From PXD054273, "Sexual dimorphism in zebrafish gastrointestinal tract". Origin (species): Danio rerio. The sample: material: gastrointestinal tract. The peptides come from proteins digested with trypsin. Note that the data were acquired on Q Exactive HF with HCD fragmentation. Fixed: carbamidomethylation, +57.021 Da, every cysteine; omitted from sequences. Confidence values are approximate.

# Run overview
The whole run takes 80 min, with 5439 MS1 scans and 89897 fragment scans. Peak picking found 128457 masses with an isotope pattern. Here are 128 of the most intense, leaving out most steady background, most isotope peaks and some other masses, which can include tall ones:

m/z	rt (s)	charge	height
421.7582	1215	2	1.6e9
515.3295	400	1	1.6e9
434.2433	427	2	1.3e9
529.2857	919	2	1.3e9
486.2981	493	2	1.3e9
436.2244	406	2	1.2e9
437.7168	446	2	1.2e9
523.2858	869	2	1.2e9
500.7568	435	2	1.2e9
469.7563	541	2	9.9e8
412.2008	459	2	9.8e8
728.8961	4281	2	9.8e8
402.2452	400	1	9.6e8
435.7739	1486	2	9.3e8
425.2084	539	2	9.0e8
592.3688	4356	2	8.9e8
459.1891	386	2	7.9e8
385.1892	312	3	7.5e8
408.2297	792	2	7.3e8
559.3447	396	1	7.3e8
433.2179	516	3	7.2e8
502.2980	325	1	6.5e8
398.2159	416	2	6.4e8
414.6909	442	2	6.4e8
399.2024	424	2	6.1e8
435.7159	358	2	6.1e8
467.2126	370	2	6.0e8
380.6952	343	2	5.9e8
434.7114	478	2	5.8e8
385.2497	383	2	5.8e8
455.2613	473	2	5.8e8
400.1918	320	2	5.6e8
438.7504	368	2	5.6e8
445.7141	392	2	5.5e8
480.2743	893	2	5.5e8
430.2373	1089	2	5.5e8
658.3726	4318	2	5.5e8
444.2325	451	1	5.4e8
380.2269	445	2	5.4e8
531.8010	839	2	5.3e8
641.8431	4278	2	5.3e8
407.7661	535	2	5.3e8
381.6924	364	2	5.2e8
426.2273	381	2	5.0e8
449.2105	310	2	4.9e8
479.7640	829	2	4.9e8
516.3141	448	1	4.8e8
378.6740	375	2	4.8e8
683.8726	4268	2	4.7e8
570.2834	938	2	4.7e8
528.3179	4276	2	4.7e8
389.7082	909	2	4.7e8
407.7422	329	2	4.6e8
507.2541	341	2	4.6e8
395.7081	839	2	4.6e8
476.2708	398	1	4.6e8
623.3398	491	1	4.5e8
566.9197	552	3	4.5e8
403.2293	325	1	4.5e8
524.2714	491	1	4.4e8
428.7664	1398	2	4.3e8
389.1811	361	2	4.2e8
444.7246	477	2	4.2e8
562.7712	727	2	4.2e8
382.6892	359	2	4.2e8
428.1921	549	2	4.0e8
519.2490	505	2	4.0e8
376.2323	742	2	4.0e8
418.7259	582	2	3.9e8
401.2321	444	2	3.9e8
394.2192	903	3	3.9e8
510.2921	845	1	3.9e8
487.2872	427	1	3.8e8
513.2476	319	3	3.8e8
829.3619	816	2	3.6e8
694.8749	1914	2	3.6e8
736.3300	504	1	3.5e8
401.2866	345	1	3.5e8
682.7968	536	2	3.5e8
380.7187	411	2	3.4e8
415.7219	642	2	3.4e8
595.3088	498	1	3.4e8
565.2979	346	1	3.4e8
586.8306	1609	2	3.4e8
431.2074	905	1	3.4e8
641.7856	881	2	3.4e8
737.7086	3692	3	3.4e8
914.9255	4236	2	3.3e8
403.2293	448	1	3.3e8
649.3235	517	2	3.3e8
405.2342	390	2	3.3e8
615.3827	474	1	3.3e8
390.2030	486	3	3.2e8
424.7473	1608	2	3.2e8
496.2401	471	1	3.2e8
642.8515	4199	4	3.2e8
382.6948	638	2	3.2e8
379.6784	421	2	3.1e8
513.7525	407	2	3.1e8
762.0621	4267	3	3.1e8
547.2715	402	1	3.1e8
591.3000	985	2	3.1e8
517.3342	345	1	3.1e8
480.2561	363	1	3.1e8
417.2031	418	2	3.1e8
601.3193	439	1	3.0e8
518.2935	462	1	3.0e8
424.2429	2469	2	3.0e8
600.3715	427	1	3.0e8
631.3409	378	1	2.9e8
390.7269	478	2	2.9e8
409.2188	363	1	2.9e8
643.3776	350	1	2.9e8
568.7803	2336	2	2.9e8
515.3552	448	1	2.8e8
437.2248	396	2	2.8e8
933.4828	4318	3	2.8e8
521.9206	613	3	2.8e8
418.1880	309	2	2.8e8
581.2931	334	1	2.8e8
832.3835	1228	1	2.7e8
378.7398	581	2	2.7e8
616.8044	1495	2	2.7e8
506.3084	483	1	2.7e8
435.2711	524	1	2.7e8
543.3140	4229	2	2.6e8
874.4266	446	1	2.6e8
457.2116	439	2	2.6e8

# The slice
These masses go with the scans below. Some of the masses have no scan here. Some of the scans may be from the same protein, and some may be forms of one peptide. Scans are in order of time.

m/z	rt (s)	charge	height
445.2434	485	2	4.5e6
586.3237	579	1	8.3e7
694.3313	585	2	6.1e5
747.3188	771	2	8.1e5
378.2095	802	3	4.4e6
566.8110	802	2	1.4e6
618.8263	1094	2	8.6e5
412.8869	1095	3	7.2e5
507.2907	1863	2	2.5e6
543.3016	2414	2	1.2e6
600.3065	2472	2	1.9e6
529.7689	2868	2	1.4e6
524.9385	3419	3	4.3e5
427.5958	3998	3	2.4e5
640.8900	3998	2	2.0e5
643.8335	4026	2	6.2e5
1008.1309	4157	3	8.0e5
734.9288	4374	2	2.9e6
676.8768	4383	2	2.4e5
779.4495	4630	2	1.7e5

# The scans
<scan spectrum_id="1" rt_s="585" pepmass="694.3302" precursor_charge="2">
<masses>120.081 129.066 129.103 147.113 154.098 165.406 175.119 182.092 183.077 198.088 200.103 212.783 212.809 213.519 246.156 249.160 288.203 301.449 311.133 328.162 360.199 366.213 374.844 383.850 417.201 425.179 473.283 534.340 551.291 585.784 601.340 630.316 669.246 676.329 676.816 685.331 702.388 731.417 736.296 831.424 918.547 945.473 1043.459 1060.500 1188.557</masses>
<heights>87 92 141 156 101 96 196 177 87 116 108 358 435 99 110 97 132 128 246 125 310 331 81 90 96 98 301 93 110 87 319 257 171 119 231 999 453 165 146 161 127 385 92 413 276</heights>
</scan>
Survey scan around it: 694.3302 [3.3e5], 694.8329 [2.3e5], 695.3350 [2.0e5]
Match: QAQDNETQLNAR
Match confidence: very high
Annotation:
175.119 y1+
182.092 b2-H2O+
183.077 b2-NH3+
200.103 b2+
246.156 y2+
311.133 b3-NH3+
328.162 b3+
360.199 y3+
425.179 b4-H2O+
473.283 y4+
601.340 y5+
669.246 b6-NH3+
685.331 precursor-H2O++
702.388 y6+
831.424 y7+
945.473 y8+
1060.500 y9+
1188.557 y10+

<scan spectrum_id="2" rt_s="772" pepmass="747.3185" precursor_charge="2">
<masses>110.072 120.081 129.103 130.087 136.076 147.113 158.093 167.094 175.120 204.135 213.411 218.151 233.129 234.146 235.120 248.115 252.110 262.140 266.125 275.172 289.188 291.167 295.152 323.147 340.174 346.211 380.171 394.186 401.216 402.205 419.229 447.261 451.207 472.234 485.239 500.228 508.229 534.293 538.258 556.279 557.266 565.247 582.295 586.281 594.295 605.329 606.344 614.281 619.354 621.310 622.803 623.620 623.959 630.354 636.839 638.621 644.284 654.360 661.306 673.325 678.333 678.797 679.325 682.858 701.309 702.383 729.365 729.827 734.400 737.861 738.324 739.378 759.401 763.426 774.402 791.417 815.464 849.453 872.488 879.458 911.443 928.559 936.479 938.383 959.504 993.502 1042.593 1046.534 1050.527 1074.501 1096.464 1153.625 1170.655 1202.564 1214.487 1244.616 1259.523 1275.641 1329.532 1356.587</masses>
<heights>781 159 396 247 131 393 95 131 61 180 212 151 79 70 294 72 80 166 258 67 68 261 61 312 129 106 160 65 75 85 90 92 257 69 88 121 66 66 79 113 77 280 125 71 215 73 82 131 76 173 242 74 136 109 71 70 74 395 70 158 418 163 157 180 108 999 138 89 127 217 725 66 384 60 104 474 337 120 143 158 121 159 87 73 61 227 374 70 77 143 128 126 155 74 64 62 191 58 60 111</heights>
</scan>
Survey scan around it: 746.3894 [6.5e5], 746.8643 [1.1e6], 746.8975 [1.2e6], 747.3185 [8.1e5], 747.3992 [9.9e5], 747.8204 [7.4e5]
Match: HPYDNNTNFEDK
Match confidence: very high
Annotation:
110.072 imm H
120.081 imm F
129.103 y1-H2O+
130.087 y1-NH3+
136.076 imm Y
147.113 y1+
235.120 b2+
262.140 y2+
380.171 b3-H2O+
538.258 y4+
678.797 y11++
738.324 precursor-H2O++
938.383 b8-H2O+
1096.464 y9+
1214.487 b10-H2O+
1259.523 y10+
1329.532 b11-H2O+
1356.587 y11+

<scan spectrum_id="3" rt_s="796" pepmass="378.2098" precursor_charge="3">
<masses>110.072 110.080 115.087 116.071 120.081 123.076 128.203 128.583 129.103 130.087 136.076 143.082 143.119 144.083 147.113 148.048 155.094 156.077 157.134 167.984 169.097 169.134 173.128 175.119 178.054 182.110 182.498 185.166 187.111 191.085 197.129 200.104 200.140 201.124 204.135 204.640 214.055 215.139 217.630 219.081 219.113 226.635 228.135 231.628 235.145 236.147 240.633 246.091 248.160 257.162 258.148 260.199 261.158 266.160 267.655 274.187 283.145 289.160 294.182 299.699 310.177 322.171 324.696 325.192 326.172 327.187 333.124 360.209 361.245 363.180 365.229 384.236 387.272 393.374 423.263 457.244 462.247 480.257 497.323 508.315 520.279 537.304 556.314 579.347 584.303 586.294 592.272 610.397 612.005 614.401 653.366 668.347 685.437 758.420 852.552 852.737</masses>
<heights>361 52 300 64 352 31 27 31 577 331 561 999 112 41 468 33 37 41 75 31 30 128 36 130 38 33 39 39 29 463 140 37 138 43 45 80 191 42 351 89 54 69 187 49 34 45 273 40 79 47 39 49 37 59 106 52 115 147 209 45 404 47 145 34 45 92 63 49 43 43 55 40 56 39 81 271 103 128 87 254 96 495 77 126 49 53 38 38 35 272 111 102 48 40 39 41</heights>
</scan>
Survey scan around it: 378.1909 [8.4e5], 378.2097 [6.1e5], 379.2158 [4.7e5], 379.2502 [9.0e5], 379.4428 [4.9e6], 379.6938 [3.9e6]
Match: HKVDPVYFK
Match confidence: very high
Annotation:
110.072 imm H
120.081 imm F
129.103 y1-H2O+
130.087 y1-NH3+
136.076 imm Y
147.113 y1+
231.628 b4-H2O++
240.633 b4++
266.160 b2+
289.160 b5++
294.182 y2+
327.187 y5++
365.229 b3+
457.244 y3+
462.247 b4-H2O+
480.257 b4+
556.314 y4+
653.366 y5+

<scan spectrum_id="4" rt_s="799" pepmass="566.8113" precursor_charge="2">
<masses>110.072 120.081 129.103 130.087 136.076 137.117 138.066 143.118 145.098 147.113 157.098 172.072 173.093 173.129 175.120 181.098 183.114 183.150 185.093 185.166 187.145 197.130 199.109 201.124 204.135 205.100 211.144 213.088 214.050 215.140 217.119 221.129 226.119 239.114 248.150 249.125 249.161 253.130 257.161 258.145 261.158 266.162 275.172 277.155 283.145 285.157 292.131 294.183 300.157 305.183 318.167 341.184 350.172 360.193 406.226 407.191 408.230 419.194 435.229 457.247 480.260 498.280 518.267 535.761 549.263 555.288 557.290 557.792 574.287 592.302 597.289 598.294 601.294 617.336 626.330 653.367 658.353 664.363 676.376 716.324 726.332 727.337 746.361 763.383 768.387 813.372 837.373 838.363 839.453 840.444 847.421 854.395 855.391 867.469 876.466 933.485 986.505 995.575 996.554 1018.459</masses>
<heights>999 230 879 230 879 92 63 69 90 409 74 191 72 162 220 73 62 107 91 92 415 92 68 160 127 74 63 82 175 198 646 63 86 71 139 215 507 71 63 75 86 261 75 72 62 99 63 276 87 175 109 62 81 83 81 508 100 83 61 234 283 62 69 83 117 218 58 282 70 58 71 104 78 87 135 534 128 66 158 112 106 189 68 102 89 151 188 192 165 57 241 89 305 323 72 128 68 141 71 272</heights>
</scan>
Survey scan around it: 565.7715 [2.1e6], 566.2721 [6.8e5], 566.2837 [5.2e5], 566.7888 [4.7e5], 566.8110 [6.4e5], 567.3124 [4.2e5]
The same neutral mass as scan 3, at another charge and at about the same time. Shared peaks include that scan's b2+, b4+, y1+, y2+, y3+ and y5+.
Match: HKVDPVYFK
Match confidence: very high
Annotation:
110.072 imm H
120.081 imm F
129.103 y1-H2O+
130.087 y1-NH3+
136.076 imm Y
147.113 y1+
248.150 b2-H2O+
266.162 b2+
277.155 y2-NH3+
294.183 y2+
360.193 PVY internal
457.247 y3+
480.260 b4+
498.280 y8++
653.367 y5+
676.376 b6+
768.387 y6+
839.453 b7+
867.469 y7+
986.505 b8+
995.575 y8+

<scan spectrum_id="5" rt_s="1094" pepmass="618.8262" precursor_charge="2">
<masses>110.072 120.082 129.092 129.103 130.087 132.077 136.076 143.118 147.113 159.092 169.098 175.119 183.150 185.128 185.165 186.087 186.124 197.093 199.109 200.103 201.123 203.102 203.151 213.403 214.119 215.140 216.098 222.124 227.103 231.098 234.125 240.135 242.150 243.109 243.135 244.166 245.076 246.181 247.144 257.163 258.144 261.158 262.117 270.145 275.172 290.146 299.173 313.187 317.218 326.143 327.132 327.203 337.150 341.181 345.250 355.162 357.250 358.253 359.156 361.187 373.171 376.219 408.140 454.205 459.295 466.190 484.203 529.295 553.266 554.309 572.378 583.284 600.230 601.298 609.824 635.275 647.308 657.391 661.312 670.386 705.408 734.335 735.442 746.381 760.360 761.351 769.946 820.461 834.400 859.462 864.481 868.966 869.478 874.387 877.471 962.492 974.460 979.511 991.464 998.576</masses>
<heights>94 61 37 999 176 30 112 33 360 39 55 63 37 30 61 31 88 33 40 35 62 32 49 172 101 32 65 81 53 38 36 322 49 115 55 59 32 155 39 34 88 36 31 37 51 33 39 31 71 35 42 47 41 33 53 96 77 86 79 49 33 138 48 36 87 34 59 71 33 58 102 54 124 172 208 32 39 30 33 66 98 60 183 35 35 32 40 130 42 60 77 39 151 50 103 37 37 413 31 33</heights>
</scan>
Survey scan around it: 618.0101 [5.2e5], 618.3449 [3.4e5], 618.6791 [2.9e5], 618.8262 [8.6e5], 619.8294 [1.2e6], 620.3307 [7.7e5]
Match: EKDEYINVVK
Match confidence: very high
Annotation:
129.103 y1-H2O+
130.087 y1-NH3+
136.076 imm Y
147.113 y1+
240.135 b2-H2O+
246.181 y2+
258.144 b2+
313.187 NVV internal
327.203 INV internal
345.250 y3+
355.162 b3-H2O+
373.171 b3+
408.140 DEY internal
459.295 y4+
484.203 b4-H2O+
554.309 y9++
572.378 y5+
609.824 precursor-H2O++
735.442 y6+
760.360 b6-H2O+
864.481 y7+
874.387 b7-H2O+
962.492 y8-NH3+
974.460 b8-NH3+
979.511 y8+
991.464 b8+

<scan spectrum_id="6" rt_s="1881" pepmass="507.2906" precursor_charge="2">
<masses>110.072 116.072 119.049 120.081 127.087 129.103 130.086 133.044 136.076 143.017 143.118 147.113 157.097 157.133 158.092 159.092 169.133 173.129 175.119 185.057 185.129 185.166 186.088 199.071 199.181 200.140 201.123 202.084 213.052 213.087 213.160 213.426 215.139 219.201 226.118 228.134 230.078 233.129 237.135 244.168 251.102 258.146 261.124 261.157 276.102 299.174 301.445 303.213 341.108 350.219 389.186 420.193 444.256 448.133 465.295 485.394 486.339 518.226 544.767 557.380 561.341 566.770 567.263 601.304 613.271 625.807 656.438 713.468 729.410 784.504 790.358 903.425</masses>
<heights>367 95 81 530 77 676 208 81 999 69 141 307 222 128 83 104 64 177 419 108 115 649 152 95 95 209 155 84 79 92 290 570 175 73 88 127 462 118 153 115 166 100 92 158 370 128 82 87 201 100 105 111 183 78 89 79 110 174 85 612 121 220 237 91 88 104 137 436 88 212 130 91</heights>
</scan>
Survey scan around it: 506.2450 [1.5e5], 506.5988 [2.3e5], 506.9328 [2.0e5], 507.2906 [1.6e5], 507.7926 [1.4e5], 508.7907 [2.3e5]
Match: DNAGVAVLVR
Match confidence: very high
Annotation:
158.092 y1-NH3+
175.119 y1+
202.084 a2+
213.052 b2-NH3+
228.134 AGV internal
230.078 b2+
299.174 AGVA internal
341.108 b4-NH3+
486.339 y4+
557.380 y5+
656.438 y6+
713.468 y7+
784.504 y8+

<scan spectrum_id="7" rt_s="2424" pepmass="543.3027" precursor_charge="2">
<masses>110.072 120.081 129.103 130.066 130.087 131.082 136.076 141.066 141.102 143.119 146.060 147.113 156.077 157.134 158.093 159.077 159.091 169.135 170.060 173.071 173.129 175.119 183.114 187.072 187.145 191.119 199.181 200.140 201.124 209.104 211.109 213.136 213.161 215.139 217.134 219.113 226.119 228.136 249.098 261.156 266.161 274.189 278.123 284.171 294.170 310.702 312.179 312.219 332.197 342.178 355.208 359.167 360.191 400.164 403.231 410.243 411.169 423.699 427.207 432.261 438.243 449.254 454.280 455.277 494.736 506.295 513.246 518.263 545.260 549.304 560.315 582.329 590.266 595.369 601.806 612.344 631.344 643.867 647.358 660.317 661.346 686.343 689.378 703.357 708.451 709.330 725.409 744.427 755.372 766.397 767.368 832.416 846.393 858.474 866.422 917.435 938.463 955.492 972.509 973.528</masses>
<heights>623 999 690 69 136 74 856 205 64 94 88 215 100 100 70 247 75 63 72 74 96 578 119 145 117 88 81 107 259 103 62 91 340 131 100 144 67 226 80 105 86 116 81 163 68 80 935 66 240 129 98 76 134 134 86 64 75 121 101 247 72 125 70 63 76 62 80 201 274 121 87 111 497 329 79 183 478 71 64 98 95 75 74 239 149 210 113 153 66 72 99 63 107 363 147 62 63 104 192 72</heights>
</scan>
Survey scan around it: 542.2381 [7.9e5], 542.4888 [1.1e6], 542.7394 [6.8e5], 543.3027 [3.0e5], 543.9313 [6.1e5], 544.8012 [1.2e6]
Match: INNLIDEVR
Match confidence: very high
Annotation:
158.093 y1-NH3+
175.119 y1+
200.140 a2+
211.109 b2-NH3+
228.136 b2+
274.189 y2+
342.178 b3+
403.231 y3+
518.263 y4+
631.344 y5+
744.427 y6+
858.474 y7+
955.492 y8-NH3+
972.509 y8+
Probable co-eluting peptide: KKFPFNYIYDHR, charge 3, m/z 543.28; its peaks: y2+ 312.179, y3+ 427.207, y4+ 590.266, y5+ 703.357, y6+ 866.422

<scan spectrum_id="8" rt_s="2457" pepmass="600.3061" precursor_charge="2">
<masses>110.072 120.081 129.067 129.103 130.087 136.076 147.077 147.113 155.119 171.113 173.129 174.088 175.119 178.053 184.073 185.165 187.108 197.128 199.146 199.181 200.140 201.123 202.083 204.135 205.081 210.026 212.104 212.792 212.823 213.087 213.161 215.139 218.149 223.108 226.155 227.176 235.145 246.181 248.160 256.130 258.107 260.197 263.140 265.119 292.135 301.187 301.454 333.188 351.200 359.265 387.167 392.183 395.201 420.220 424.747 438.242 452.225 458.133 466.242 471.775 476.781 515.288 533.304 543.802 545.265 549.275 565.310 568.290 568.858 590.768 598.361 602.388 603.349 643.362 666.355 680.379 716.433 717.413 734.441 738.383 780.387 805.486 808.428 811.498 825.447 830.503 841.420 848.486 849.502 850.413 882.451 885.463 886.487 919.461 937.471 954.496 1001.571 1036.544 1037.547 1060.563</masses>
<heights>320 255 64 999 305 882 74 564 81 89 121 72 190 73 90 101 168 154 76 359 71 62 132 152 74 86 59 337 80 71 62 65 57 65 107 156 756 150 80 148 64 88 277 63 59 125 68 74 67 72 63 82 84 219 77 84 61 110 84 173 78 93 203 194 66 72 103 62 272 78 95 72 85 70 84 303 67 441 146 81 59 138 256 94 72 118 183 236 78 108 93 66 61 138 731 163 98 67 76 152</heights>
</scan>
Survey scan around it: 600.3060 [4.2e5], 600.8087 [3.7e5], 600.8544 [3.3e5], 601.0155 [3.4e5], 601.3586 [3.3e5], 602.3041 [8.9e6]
Match: YVEQFLSGTR
Match confidence: very high
Annotation:
120.081 imm F
136.076 imm Y
175.119 y1+
235.145 a2+
263.140 b2+
333.188 y3+
392.183 b3+
420.220 y4+
515.288 y5-H2O+
533.304 y5+
680.379 y6+
780.387 b6+
808.428 y7+
919.461 y8-H2O+
937.471 y8+
1036.544 y9+
1037.547 y9+ isotope

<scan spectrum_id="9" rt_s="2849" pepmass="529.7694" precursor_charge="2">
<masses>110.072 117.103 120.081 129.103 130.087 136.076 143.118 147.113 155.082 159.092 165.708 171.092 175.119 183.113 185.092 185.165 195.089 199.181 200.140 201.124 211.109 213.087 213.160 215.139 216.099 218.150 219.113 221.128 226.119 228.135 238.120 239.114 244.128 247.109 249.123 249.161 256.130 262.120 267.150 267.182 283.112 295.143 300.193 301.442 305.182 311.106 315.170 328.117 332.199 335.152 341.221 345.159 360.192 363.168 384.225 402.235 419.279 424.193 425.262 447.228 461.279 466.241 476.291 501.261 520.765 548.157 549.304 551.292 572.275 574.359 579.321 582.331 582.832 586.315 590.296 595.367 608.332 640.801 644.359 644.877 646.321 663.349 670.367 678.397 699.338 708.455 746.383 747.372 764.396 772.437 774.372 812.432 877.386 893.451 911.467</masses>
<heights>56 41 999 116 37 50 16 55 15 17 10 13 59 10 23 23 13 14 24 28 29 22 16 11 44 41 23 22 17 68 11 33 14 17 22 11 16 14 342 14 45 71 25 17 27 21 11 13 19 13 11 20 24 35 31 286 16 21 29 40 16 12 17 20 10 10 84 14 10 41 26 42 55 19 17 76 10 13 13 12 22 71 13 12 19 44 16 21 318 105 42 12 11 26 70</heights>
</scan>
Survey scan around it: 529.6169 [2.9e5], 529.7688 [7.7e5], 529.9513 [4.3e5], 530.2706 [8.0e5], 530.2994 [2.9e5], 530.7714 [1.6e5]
Match: FFTNFPSAK
Match confidence: very high
Annotation:
120.081 imm F
129.103 y1-H2O+
130.087 y1-NH3+
147.113 y1+
185.092 PS internal
200.140 y2-H2O+
201.124 y2-NH3+
216.099 TN internal
218.150 y2+
221.128 FT-CO internal
238.120 PSA-H2O internal
249.123 FT internal
256.130 PSA internal
262.120 NF internal
267.150 a2+
295.143 b2+
305.182 y3+
345.159 FTN-H2O internal
363.168 FTN internal
384.225 y4-H2O+
402.235 y4+
447.228 y8-H2O++
520.765 precursor-H2O++
549.304 y5+
646.321 y6-NH3+
663.349 y6+
746.383 y7-H2O+
747.372 y7-NH3+
764.396 y7+
893.451 y8-H2O+
911.467 y8+
Probable co-eluting peptide: M(+15.99)YLPDDKLGLHLR, charge 3, m/z 529.62; its peaks: y1+ 175.119, b2+ 311.106, b3+ 424.193, y3+ 425.262, y5+ 595.367, y6+ 708.455

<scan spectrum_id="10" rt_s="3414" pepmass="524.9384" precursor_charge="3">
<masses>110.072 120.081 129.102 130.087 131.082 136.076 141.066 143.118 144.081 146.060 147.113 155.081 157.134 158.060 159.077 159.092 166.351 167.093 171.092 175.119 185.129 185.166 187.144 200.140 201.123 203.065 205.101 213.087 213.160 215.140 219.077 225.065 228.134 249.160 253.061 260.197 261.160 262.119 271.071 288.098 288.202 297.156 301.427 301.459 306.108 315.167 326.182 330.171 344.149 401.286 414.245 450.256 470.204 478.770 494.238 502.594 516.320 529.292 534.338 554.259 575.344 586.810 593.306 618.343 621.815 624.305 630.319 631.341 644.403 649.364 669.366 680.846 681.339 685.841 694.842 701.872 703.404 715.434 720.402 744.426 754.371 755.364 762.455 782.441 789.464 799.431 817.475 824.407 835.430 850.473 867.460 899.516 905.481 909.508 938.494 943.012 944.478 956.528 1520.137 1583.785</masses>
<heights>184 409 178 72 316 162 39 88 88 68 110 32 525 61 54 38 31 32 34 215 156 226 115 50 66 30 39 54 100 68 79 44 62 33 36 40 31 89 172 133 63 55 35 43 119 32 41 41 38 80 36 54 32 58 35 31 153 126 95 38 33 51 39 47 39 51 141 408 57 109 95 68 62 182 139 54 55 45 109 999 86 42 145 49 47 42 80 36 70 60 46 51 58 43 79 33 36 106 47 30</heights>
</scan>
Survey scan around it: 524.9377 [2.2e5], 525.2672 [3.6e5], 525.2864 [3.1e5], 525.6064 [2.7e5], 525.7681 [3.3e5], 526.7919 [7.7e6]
Match: ALESDTGHLDLFVR
Match confidence: very high
Annotation:
110.072 imm H
120.081 imm F
157.134 a2+
175.119 y1+
185.129 b2+
450.256 y7++
478.770 y8++
529.292 y9++
534.338 y4+
586.810 y10++
621.815 y11-NH3++
630.319 y11++
649.364 y5+
685.841 y12-H2O++
694.842 y12++
744.426 y6-H2O+
762.455 y6+
899.516 y7+
956.528 y8+

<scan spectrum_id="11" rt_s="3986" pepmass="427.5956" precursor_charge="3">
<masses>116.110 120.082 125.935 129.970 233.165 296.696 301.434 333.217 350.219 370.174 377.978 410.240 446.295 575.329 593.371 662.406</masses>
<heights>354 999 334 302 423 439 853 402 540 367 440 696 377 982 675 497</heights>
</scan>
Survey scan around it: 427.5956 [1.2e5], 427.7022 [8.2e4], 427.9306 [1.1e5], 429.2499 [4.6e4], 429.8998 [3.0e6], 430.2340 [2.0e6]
Match: VHIPGAIFLSVK
Match confidence: high
Annotation:
120.082 imm F
333.217 y3+
350.219 b3+
446.295 y4+
575.329 b6+
593.371 y5+

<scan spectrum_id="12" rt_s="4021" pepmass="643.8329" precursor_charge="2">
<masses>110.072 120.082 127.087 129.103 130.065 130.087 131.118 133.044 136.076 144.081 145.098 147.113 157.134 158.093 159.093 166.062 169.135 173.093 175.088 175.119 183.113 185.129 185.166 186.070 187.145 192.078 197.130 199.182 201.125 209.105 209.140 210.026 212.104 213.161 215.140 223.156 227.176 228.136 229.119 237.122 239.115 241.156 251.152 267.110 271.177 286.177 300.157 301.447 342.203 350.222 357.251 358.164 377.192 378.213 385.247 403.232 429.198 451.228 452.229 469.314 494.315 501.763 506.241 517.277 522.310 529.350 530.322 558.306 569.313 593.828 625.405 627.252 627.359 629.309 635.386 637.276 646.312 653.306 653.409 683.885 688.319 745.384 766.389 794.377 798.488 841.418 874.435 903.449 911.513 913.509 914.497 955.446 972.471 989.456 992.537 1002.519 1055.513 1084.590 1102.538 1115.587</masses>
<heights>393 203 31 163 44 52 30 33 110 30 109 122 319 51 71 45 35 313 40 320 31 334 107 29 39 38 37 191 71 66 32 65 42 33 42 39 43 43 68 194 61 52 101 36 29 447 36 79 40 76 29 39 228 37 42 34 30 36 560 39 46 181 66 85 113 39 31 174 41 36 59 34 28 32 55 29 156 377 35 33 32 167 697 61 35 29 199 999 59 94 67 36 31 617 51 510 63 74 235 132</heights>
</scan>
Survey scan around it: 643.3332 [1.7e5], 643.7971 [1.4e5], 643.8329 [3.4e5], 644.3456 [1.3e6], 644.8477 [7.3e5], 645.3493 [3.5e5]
Match: ALIDEVENLDR
Match confidence: very high
Annotation:
157.134 a2+
158.093 y1-NH3+
175.119 y1+
185.129 b2+
342.203 LID internal
358.164 IDE internal
403.232 y3+
517.277 y4+
646.312 y5+
745.384 y6+
874.435 y7+
989.456 y8+
1102.538 y9+

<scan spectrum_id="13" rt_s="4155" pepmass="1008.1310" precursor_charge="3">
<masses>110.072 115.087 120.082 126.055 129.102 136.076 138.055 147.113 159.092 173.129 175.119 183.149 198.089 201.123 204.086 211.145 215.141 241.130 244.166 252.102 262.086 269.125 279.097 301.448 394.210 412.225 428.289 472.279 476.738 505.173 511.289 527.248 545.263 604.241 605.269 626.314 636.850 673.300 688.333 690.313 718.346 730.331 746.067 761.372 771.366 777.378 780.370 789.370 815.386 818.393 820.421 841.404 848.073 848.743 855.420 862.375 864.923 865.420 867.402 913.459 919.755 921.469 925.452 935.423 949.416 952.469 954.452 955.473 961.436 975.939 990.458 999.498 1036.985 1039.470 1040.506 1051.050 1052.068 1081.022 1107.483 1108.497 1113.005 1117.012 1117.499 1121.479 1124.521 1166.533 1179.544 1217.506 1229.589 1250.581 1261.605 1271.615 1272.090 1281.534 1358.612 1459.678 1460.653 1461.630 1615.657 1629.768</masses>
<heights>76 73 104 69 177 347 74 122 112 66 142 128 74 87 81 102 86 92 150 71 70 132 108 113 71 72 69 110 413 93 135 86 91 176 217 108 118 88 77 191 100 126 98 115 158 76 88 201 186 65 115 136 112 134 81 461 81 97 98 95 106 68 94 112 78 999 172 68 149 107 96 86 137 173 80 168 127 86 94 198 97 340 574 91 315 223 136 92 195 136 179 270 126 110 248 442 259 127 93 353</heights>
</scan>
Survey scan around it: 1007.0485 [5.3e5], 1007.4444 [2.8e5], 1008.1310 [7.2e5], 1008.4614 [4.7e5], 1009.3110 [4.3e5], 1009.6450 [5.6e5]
Match: YDSGGPLVCGDTAVGITSFGDPHLCNSPK with an M+1 precursor
Match confidence: very high
Annotation:
110.072 imm H
120.082 imm F
129.102 y1-H2O+
136.076 imm Y
147.113 y1+
183.149 PL-CO internal
211.145 PL internal
215.141 IT internal
244.166 y2+
279.097 b2+
476.738 y8++
605.269 y5+
690.313 b7+
718.346 y6+
730.331 y13++
771.366 b8-H2O+
789.370 b8+
815.386 y15++
855.420 y7+
864.923 y16++
865.420 y16++ isotope
935.423 y8-NH3+
949.416 b9+
952.469 y8+
1036.985 y20++
1107.483 y10-NH3+
1108.497 y21-NH3++
1117.012 y21++
1124.521 y10+
1166.533 y22++
1271.615 y24++
1358.612 y12+
1459.678 y13+
1629.768 y15+

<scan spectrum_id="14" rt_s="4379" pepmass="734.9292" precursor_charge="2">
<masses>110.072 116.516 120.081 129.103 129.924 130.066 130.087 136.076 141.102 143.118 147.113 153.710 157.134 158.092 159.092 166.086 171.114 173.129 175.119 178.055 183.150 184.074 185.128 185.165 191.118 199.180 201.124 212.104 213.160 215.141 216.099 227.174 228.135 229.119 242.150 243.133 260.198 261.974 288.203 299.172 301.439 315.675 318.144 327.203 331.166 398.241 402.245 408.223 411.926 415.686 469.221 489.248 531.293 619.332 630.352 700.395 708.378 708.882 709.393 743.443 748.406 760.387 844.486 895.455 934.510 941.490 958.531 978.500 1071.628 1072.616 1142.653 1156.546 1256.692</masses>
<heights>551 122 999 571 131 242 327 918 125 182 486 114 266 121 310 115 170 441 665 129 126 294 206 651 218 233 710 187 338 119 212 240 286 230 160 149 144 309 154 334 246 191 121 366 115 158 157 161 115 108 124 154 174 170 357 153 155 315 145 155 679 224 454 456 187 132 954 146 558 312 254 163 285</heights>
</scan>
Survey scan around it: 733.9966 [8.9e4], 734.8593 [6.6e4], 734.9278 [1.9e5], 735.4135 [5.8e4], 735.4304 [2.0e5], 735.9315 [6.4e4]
Match: VLNALNTLVENLR
Match confidence: very high
Annotation:
158.092 y1-NH3+
175.119 y1+
185.165 a2+
213.160 b2+
288.203 y2+
299.172 LNA internal
327.203 b3+
398.241 b4+
402.245 y3+
531.293 y4+
630.352 y5+
709.393 b7-NH3+
743.443 y6+
844.486 y7+
958.531 y8+
1071.628 y9+
1142.653 y10+
1256.692 y11+

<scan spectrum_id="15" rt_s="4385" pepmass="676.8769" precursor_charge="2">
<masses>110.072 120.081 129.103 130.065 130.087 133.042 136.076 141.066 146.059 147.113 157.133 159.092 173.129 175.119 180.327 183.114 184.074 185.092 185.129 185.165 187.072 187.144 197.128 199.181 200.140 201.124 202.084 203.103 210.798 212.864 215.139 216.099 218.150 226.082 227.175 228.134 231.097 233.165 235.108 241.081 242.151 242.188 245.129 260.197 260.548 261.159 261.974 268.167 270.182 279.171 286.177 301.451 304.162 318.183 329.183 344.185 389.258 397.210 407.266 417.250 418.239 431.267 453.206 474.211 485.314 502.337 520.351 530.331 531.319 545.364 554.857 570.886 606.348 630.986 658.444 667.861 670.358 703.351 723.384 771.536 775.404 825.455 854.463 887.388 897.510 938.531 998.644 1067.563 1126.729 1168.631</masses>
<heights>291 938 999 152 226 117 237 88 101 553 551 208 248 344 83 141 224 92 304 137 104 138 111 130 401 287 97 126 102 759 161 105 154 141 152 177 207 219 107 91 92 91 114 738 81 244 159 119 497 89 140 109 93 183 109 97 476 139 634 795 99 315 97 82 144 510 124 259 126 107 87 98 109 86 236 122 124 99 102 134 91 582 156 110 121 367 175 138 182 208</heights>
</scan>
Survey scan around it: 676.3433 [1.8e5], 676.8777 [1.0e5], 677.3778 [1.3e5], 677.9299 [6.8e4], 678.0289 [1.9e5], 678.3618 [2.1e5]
Match: ALTELFFIAEAK
Match confidence: very high
Annotation:
120.081 imm F
129.103 y1-H2O+
130.087 y1-NH3+
147.113 y1+
157.133 a2+
185.129 b2+
200.140 y2-H2O+
201.124 y2-NH3+
218.150 y2+
268.167 b3-H2O+
286.177 b3+
329.183 y3-H2O+
344.185 LTE internal
397.210 b4-H2O+
531.319 y5+
667.861 precursor-H2O++
825.455 y7+
938.531 y8+
1067.563 y9+
1168.631 y10+

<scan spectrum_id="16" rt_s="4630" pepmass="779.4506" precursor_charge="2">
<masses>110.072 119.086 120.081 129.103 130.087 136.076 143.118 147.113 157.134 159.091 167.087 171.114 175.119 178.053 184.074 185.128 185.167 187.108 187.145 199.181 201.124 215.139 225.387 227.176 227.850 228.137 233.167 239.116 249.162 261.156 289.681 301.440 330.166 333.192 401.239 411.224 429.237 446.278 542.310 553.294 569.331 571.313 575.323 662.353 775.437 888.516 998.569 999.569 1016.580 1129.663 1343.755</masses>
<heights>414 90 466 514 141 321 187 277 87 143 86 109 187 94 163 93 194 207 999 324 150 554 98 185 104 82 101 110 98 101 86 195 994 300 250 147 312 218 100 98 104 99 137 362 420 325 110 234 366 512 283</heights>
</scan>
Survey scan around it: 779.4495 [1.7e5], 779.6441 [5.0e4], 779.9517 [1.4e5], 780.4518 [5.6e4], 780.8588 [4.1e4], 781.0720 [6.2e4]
Match: TLDVLQLLSEIWK
Match confidence: very high
Annotation:
129.103 y1-H2O+
130.087 y1-NH3+
147.113 y1+
159.091 imm W
187.145 a2+
199.181 LL-CO internal
201.124 LS internal
215.139 b2+
227.176 LL internal
330.166 b3+
333.192 y2+
401.239 a4+
411.224 b4-H2O+
429.237 b4+
446.278 y3+
575.323 y4+
662.353 y5+
775.437 y6+
888.516 y7+
998.569 y8-H2O+
1016.580 y8+
1129.663 y9+
1343.755 y11+

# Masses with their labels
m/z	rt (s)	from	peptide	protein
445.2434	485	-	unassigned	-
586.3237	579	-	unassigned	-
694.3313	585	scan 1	QAQDNETQLNAR	si:ch211-14a17.10
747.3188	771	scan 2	HPYDNNTNFEDK	zzef1
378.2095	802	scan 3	HKVDPVYFK	cygb1
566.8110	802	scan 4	HKVDPVYFK	cygb1
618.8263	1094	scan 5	EKDEYINVVK	si:ch211-14a17.10
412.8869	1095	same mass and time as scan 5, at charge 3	EKDEYINVVK	si:ch211-14a17.10
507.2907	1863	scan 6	DNAGVAVLVR	cygb1
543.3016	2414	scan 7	INNLIDEVR	si:ch211-14a17.10
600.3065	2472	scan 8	YVEQFLSGTR	zzef1
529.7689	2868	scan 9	FFTNFPSAK	cygb1
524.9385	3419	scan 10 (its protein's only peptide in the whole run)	ALESDTGHLDLFVR	Uncharacterized protein isoform X1 (A0AC58IGN8) (rests on one peptide)
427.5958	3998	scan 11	VHIPGAIFLSVK	zzef1
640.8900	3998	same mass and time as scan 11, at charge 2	VHIPGAIFLSVK	zzef1
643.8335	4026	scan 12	ALIDEVENLDR	si:ch211-14a17.10
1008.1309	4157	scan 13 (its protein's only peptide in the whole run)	YDSGGPLVCGDTAVGITSFGDPHLCNSPK with an M+1 precursor	si:dkey-78l4.10 (rests on one peptide)
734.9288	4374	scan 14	VLNALNTLVENLR	cygb1
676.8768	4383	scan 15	ALTELFFIAEAK	zzef1
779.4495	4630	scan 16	TLDVLQLLSEIWK	si:ch211-14a17.10

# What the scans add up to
- Scans 1, 5, 7, 12 and 16: 5 peptides of Uncharacterized protein si:ch211-14a17.10 isoform X1 (si:ch211-14a17.10, A0AC58HQF3). These scans cover residues 635-643, 648-659, 728-738, 775-787 and 989-998 of its 1344 residues.
- Scans 2, 8, 11 and 15: 4 peptides of Zinc finger ZZ-type and EF-hand domain-containing protein 1 isoform X1 (zzef1, A0A8M9P8V5). These scans cover residues 1038-1047, 2784-2807 and 2975-2986 of its 3038 residues.
- Scans 3, 4, 6, 9 and 14: 4 peptides of Cytoglobin-1 (cygb1, Q8UUR3). These scans cover residues 36-54, 82-94 and 114-122 of its 174 residues.